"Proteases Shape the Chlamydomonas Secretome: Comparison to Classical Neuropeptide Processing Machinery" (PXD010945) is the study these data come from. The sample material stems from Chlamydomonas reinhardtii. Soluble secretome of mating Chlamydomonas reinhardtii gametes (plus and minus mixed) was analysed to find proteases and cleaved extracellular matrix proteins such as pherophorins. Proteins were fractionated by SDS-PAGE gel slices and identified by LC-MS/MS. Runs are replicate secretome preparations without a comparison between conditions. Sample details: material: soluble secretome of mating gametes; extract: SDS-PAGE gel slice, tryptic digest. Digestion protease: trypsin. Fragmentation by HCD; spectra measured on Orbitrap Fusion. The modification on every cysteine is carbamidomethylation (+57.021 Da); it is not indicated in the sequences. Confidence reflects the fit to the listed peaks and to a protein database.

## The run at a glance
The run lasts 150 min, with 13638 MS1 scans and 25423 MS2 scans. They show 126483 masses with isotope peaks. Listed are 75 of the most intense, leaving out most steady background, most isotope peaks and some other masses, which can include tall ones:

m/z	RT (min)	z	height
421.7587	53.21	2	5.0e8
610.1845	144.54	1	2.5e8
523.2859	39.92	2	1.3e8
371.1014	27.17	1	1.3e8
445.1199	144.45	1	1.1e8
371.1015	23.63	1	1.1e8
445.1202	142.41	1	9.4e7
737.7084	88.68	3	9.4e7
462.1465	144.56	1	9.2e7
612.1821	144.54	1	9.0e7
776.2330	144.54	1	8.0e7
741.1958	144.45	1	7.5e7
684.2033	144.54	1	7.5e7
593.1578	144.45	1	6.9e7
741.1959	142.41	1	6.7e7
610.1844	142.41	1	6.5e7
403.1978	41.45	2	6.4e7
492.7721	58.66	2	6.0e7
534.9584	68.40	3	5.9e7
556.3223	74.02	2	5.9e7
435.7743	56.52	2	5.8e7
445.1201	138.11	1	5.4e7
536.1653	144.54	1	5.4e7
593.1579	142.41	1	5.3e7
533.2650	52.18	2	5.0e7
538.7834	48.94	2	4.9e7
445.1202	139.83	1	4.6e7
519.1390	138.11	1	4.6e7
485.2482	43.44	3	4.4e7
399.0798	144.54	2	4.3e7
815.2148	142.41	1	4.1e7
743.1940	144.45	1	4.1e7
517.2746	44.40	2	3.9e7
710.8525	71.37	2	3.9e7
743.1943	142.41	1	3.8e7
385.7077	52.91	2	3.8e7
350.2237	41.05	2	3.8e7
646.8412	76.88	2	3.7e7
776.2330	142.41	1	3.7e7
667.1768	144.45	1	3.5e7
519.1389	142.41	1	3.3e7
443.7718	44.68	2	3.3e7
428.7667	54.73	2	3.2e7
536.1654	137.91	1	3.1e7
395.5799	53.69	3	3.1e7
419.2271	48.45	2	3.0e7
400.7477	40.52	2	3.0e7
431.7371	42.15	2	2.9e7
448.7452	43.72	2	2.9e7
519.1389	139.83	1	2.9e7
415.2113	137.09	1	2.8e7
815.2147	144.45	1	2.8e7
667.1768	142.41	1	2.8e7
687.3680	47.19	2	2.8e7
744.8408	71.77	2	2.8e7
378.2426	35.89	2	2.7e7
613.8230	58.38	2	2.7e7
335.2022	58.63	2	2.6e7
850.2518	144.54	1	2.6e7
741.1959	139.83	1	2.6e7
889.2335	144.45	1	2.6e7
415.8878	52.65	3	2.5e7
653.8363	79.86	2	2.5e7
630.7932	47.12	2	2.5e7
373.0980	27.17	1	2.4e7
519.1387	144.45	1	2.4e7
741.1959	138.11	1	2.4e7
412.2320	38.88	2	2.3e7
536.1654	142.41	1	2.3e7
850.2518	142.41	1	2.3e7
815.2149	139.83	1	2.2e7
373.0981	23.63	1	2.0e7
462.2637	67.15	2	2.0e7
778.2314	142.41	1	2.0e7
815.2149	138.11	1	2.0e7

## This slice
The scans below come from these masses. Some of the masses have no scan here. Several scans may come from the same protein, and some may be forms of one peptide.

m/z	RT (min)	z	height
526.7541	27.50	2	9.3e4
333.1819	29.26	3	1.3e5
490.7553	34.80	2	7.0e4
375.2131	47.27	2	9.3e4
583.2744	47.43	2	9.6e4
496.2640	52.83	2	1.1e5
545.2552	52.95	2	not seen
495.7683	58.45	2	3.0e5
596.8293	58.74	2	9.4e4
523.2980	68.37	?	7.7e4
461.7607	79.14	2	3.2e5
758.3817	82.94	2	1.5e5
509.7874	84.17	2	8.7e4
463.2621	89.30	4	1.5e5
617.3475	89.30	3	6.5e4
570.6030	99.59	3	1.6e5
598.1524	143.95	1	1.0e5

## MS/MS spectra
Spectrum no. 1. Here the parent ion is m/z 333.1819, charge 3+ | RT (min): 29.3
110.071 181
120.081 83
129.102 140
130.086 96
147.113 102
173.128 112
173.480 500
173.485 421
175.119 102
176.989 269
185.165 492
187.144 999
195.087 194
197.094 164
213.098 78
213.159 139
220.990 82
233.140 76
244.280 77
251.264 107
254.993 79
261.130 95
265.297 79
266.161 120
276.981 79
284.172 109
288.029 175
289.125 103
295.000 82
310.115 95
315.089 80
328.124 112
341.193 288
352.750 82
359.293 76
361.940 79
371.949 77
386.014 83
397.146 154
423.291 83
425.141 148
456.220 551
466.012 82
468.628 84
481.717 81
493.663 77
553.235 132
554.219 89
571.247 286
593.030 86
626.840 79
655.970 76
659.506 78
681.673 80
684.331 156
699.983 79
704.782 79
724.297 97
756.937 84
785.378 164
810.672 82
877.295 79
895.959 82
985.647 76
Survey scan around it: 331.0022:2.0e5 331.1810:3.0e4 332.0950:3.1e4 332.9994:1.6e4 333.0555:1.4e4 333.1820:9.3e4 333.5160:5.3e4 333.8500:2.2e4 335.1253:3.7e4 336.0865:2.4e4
ID: IVTLDN[+0.9840]GHK (confidence 99%)
Peak annotations: y4 456.220; a2 185.165; y3 341.193; y5 571.247; imm. H 110.071; y7 785.378; y6 684.331; DN[+0.9840]GH internal 425.141; y1-H2O 129.102; b2 213.159; y5-H2O 553.235; y2-H2O 266.161; y2 284.172; y1 147.113; y1-NH3 130.086; N[+0.9840]GH internal 310.115; y5-NH3 554.219

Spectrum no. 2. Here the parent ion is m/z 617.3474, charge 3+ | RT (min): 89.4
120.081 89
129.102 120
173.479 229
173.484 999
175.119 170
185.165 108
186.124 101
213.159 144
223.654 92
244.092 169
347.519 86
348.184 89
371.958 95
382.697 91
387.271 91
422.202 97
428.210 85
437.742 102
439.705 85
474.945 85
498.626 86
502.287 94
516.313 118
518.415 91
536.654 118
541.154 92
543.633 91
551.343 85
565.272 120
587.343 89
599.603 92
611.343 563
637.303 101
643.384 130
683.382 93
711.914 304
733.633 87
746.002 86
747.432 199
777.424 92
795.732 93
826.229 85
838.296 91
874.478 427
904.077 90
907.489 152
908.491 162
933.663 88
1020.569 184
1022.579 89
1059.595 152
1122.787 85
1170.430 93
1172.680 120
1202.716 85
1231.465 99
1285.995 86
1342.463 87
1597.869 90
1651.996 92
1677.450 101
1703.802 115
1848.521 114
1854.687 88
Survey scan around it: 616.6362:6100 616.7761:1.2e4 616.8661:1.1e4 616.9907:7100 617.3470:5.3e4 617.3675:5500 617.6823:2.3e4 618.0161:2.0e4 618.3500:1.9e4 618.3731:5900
ID: ENIAHLIGKPNFEVIR (confidence 99%)
Peak annotations: precursor-H2O^3+ 611.343; y7 874.478; y12^2+ 711.914; y13^2+ 747.432; y1 175.119; b2 244.092; y9 1059.595; y11^2+ 643.384; b5 565.272; y10 1172.680; y4 516.313; y7^2+ 437.742; y6 777.424; y3 387.271; imm. F 120.081; y13^3+ 498.626; b4 428.210

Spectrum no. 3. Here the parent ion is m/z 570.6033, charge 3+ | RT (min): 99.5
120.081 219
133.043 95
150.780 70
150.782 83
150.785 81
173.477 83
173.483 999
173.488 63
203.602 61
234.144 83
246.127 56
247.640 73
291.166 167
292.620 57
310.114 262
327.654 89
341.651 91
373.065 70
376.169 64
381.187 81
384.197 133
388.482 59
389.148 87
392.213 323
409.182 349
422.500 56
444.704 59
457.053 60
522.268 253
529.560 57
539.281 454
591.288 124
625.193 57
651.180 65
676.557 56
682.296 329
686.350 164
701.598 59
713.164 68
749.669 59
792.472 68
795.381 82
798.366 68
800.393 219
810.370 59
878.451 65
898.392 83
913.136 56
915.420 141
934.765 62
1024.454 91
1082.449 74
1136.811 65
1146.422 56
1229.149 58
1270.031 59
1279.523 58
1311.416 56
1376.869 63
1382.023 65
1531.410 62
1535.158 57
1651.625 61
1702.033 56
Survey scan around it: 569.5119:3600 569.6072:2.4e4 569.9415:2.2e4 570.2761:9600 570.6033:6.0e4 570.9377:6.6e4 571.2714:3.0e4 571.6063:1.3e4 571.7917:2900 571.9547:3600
ID: GDHVICLDNFFTGSK (confidence 99%)
Peak annotations: y5 539.281; b4 409.182; b6 682.296; y4 392.213; b3 310.114; b5 522.268; imm. F 120.081; y7 800.393; y3 291.166; y6 686.350; y8 915.420; imm. C(cam) 133.043; b6^2+ 341.651; b9 1024.454; CLD internal 389.148; y2 234.144; y8-NH3 898.392; b7 795.381; a4 381.187

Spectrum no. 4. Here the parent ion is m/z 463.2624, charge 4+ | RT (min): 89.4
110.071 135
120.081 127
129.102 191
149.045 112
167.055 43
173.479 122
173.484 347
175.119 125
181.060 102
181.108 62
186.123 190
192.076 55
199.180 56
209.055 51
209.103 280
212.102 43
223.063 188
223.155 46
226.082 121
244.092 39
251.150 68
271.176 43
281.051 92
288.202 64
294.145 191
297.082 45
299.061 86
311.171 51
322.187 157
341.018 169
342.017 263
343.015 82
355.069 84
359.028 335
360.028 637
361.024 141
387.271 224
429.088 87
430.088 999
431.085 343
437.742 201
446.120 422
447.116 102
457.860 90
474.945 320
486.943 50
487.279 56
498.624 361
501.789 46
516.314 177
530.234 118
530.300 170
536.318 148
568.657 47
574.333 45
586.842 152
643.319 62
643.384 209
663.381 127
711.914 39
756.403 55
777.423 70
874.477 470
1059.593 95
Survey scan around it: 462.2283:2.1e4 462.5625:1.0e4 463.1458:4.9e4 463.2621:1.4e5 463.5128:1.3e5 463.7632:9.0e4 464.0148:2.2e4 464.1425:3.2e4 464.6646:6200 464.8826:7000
Same neutral mass as scan 2, in a different charge state and at about the same time. Shared peaks include that scan's y4, y6, y7, y7^2+, y9, y11^2+, y12^2+ and y13^3+.
ID: ENIAHLIGKPNFEVIR (confidence 99%)
Peak annotations: y7 874.477; y13^3+ 498.624; y12^3+ 474.945; y3 387.271; y11^2+ 643.384; y7^2+ 437.742; y4 516.314; y9^2+ 530.300; IAH internal 322.187; y10^2+ 586.842; y14^3+ 536.318; imm. H 110.071; imm. F 120.081; y5 663.381; y1 175.119; b2-H2O 226.082; y9 1059.593; y6 777.423; y2 288.202; y8^2+ 501.789; y15^3+ 574.333; y2-NH3 271.176; b2 244.092; y12^2+ 711.914

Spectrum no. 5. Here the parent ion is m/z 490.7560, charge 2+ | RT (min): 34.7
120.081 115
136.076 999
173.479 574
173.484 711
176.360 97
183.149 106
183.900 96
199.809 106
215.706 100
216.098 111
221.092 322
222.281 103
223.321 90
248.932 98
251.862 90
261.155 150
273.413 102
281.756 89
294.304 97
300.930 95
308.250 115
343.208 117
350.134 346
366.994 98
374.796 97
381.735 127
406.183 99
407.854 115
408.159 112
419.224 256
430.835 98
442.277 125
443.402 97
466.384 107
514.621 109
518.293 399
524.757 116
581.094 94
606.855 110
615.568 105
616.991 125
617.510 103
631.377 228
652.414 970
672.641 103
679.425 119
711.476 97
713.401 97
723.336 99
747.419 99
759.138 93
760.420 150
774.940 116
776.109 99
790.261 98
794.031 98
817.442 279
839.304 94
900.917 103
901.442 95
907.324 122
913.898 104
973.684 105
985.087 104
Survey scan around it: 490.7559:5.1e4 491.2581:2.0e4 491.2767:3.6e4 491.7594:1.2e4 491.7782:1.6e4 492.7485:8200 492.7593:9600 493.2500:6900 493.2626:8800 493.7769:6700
ID: YGEIVSANK (confidence 99%)
Peak annotations: imm. Y 136.076; y5 518.293; b3 350.134; b2 221.092; y8 817.442; y4 419.224; y6 631.377; y7 760.420; y2 261.155

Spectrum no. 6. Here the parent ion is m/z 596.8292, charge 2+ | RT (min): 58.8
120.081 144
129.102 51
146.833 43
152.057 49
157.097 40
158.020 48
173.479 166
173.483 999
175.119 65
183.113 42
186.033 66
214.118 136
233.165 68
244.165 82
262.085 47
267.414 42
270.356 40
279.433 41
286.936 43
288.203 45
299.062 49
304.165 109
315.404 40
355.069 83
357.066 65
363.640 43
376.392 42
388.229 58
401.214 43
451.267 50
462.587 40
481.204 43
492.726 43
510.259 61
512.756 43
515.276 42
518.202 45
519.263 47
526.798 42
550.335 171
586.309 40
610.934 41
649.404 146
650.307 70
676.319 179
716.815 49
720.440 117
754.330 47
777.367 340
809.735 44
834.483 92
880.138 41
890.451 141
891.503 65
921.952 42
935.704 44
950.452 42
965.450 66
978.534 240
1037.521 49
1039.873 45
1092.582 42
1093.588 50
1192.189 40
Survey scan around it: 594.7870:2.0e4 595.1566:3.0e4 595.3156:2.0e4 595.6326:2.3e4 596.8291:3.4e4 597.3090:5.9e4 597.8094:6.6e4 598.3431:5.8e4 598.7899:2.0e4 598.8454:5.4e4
ID: VNSGNAVVYLR as its M+1 isotope (confidence 99%)
Peak annotations: y9 978.534; y4 550.335; y5 649.404; b2 214.118; y6 720.440; y7 834.483; y1 175.119; y8 891.503; y10 13C 1093.588; y3 451.267; y2 288.203; y10 1092.582

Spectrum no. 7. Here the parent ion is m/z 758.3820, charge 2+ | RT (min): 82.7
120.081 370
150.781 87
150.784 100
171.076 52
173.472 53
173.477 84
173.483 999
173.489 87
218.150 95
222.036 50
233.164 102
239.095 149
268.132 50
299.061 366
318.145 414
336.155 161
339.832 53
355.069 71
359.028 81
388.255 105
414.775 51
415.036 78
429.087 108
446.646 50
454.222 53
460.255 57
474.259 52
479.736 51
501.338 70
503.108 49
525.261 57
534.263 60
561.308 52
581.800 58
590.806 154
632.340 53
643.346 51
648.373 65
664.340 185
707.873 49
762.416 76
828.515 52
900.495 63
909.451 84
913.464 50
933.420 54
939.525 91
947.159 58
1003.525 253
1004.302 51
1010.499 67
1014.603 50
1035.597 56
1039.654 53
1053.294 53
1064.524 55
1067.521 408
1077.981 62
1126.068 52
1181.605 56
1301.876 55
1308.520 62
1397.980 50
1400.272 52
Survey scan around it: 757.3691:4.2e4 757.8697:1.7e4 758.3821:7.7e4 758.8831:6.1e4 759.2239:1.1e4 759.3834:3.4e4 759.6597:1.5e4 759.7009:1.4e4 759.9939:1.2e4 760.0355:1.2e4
ID: TSFLGTM[+15.9949]NM[+15.9949]LGLAK (confidence 99%)
Peak annotations: b3-H2O 318.145; y10 1067.521; imm. F 120.081; y10-CH4SO 1003.525; y12^2+ 664.340; b3 336.155; y11^2+ 590.806; y4 388.255; y2 218.150; y8 909.451; y7 762.416; y5 501.338; y9 1010.499; y6 648.373; y10^2+ 534.263; y11-H2O^2+ 581.800; y10-H2O^2+ 525.261; y12-CH4SO^2+ 632.340; b2-H2O 171.076

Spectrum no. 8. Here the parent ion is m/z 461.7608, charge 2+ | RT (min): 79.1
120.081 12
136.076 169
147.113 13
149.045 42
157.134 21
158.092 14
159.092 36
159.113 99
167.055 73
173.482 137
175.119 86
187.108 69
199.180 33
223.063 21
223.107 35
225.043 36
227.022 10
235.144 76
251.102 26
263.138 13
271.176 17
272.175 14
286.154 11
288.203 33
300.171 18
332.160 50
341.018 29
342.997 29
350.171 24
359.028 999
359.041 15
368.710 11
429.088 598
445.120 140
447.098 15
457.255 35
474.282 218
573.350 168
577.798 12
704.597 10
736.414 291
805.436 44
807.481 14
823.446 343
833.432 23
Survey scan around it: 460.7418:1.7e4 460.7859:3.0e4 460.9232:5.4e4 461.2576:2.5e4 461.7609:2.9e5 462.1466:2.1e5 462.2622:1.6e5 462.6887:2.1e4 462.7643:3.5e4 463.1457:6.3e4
ID: VSYVWIR (confidence 99%)
Peak annotations: y6 823.446; y5 736.414; y3 474.282; imm. Y 136.076; y4 573.350; a2 159.113; y1 175.119; YV-CO internal 235.144; b2 187.108; b3-H2O 332.160; y6-H2O 805.436; imm. W 159.092; SY-CO internal 223.107; y3-NH3 457.255; y2 288.203; SY internal 251.102; b3 350.171; WI internal 300.171; y2-NH3 271.176; y1-NH3 158.092; WI-CO internal 272.175; YV internal 263.138; VW internal 286.154; y5^2+ 368.710

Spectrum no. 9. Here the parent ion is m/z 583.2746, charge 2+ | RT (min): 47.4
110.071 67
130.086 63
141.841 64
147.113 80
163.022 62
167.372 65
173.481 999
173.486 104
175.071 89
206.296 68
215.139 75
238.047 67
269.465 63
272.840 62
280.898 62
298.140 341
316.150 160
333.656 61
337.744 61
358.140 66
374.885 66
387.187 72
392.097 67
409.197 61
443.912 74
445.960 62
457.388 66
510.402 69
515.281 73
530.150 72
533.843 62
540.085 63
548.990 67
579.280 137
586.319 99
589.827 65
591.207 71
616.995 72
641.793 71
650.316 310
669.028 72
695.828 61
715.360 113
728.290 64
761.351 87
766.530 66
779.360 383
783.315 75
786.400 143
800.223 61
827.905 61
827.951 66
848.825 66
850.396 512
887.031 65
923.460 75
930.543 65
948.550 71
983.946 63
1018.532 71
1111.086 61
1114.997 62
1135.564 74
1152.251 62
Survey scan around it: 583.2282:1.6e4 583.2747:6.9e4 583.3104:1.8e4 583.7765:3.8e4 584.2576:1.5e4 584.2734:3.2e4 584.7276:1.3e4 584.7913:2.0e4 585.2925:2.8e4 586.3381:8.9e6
ID: DSIAEAGM[+15.9949]DIK (confidence 99%)
Peak annotations: y8 850.396; y7 779.360; b3-H2O 298.140; y6 650.316; b3 316.150; y8-CH4SO 786.400; y5 579.280; y7-CH4SO 715.360; y6-CH4SO 586.319; a2 175.071; y7-H2O 761.351; y1 147.113; y5-CH4SO 515.281; b4 387.187; y1-NH3 130.086

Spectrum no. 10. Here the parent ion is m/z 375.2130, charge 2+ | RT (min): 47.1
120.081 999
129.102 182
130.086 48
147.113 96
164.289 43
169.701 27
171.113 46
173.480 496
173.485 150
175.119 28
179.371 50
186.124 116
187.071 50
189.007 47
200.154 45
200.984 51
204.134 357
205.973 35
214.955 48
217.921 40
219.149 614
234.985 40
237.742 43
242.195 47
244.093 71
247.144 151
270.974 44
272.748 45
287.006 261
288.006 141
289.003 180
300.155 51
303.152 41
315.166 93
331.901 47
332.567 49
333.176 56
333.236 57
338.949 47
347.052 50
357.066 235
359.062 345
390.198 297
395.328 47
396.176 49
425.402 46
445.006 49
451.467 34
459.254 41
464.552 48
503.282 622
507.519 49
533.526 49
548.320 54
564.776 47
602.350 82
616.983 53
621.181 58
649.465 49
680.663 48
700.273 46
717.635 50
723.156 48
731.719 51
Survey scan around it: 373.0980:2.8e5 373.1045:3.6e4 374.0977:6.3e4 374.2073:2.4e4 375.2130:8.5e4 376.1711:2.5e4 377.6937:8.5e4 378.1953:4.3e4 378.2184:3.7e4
ID: FVLGEGK (confidence 99%)
Peak annotations: imm. F 120.081; y5 503.282; a2 219.149; y2 204.134; y4 390.198; y1-H2O 129.102; b2 247.144; y2-H2O 186.124; y1 147.113; y3-H2O 315.166; y6 602.350; GEG internal 244.093; y3 333.176; LGE internal 300.155; GE internal 187.071; y1-NH3 130.086; LG internal 171.113

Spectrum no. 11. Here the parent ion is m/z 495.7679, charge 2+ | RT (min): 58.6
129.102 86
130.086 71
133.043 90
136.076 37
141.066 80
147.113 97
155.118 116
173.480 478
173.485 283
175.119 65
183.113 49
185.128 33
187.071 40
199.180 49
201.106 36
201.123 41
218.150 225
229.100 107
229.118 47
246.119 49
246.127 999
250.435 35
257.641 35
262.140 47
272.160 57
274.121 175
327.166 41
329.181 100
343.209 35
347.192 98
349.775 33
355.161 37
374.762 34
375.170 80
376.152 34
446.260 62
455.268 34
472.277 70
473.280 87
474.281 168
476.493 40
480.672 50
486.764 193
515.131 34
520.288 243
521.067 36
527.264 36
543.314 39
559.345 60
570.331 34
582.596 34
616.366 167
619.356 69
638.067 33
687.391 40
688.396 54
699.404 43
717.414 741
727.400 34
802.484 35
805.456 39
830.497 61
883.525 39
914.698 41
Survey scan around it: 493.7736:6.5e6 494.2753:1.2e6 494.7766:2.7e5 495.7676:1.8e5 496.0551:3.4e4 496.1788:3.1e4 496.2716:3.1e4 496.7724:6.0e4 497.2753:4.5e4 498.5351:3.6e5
ID: CLTGLVEAK (confidence 99%)
Peak annotations: a2 246.127; y7 717.414; y2 218.150; precursor-H2O^2+ 486.764; b2 274.121; y6 616.366; y3-H2O 329.181; y3 347.192; y1 147.113; a1 133.043; y1-H2O 129.102; b3 375.170; y1-NH3 130.086; y4 446.260; y8 830.497; y5 559.345; LTG internal 272.160; VE internal 229.118; y7-H2O 699.404; y2-NH3 201.123; b5-H2O 527.264

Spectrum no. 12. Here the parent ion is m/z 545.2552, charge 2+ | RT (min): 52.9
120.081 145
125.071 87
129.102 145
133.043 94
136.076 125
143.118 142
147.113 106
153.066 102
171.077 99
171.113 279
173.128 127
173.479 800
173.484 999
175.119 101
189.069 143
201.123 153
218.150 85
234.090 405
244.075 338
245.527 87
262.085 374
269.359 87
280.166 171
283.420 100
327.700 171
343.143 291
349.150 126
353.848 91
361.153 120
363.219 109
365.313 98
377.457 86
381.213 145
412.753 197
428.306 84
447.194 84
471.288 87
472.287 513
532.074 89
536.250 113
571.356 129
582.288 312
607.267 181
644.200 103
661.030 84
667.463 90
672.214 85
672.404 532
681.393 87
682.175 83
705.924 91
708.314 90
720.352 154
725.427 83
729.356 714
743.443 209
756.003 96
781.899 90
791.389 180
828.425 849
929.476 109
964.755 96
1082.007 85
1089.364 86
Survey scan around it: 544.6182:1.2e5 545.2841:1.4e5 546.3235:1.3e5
ID: CTVFSNYAK (confidence 99%)
Peak annotations: y7 828.425; y6 729.356; a2 234.090; b2 262.085; b2-H2O 244.075; y5 582.288; b3-H2O 343.143; y2-NH3 201.123; y3 381.213; y1-H2O 129.102; imm. F 120.081; FSN internal 349.150; imm. Y 136.076; b3 361.153; precursor-H2O^2+ 536.250; y8 929.476; y1 147.113; a1 133.043; y2 218.150

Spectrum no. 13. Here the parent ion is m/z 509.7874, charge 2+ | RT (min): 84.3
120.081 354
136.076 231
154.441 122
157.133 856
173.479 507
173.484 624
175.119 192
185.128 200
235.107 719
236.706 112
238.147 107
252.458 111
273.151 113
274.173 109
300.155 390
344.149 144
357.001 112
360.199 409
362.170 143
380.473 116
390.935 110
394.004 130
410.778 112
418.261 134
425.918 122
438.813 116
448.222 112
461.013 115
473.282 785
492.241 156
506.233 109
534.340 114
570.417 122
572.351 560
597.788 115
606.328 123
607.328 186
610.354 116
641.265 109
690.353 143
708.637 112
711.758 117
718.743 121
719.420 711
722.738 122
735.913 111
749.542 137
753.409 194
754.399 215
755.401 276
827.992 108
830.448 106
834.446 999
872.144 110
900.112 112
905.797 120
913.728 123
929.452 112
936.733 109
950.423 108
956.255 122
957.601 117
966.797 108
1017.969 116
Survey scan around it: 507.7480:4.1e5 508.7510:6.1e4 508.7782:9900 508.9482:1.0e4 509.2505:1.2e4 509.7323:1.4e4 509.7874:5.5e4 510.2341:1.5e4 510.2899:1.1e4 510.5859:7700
ID: ALDFVLANR (confidence 99%)
Peak annotations: y7 834.446; a2 157.133; y4 473.282; y6 719.420; y5 572.351; y3 360.199; b3 300.155; imm. F 120.081; b2 185.128; y1 175.119; DFV internal 362.170

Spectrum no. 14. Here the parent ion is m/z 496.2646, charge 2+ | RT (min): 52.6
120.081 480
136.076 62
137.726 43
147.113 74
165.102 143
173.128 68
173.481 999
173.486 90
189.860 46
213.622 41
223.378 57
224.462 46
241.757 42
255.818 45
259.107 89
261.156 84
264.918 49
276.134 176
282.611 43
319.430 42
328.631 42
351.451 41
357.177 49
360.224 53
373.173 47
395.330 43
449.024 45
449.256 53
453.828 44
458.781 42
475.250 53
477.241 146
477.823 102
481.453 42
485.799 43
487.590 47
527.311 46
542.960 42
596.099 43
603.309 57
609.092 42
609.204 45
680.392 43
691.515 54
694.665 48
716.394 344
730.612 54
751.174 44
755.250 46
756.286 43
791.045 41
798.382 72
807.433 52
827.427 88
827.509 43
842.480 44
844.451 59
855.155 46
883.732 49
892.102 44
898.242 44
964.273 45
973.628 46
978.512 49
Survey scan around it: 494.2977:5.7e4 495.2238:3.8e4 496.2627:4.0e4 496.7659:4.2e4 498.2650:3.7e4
ID: FQLQDVNK (confidence 99%)
Peak annotations: imm. F 120.081; y6 716.394; b2 276.134; b2-NH3 259.107; y7-NH3 827.427; y2 261.156; y1 147.113; y7 844.451; y5 603.309; y4 475.250; y3 360.224; LQD internal 357.177

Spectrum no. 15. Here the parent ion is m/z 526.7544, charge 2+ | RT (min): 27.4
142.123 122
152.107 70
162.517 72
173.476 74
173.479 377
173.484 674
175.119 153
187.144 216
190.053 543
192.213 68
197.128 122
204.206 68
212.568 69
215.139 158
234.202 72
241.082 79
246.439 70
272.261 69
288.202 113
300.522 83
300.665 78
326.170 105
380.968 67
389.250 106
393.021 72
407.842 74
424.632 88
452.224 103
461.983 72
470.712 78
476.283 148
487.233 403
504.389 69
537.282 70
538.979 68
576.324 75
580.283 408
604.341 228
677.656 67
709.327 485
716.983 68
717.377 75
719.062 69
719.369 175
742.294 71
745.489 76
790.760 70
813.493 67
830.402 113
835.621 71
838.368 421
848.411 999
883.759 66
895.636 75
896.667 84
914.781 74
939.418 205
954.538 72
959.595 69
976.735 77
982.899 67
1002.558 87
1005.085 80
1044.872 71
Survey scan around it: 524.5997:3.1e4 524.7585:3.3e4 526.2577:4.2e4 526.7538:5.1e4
ID: LTEEGANYR (confidence 99%)
Peak annotations: y6 709.327; y7 838.368; y5 580.283; a2 187.144; y8 939.418; b2 215.139; y1 175.119; b2-H2O 197.128; b3-H2O 326.170; y3 452.224

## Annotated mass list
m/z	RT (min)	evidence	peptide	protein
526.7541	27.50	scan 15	LTEEGANYR	Uncharacterized protein (A0A2K3D970)
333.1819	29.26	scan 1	IVTLDN[+0.9840]GHK	EZY10
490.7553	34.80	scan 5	YGEIVSANK	PsbP C-terminal domain-containing protein (A0A2K3DGM6)
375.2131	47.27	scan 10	FVLGEGK	peptidylprolyl isomerase (A0A2K3D521)
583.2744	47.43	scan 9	DSIAEAGM[+15.9949]DIK	Acetohydroxy-acid reductoisomerase (A8IAT4)
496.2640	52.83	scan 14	FQLQDVNK	Uncharacterized protein (A0A2K3D970)
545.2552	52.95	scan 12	CTVFSNYAK	EZY10
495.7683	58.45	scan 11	CLTGLVEAK	EZY10
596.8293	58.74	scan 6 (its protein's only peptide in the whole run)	VNSGNAVVYLR as its M+1 isotope	Uncharacterized protein (A8JAH7) (rests on one peptide)
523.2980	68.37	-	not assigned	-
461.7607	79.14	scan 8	VSYVWIR	EZY10
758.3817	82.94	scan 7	TSFLGTM[+15.9949]NM[+15.9949]LGLAK	UDP-glucuronate decarboxylase (A8IEW6)
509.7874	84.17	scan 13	ALDFVLANR	peptidylprolyl isomerase (A0A2K3D521)
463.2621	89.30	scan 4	ENIAHLIGKPNFEVIR	UDP-glucuronate decarboxylase (A8IEW6)
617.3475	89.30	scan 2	ENIAHLIGKPNFEVIR	UDP-glucuronate decarboxylase (A8IEW6)
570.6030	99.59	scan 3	GDHVICLDNFFTGSK	UDP-glucuronate decarboxylase (A8IEW6)
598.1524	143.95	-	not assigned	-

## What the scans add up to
- Scans 1, 8, 11 and 12: 4 peptides of Adrenodoxin reductase (EZY10, A2PZC1). These scans cover residues 91-97, 120-128, 248-256 and 320-328 of its 504 residues.
- Scans 2, 3, 4 and 7: 3 peptides of UDP-glucuronate decarboxylase (CHLRE_03g169400v5, A8IEW6). These scans cover residues 42-72 and 108-121 of its 328 residues.
- Scans 10 and 13: 2 peptides of peptidylprolyl isomerase (CHLRE_12g534700v5, A0A2K3D521). These scans cover residues 130-136 and 184-192 of its 215 residues.
- Scans 14 and 15: 2 peptides of Uncharacterized protein (CHLRE_10g421300v5, A0A2K3D970). These scans cover residues 168-176 and 185-192 of its 372 residues.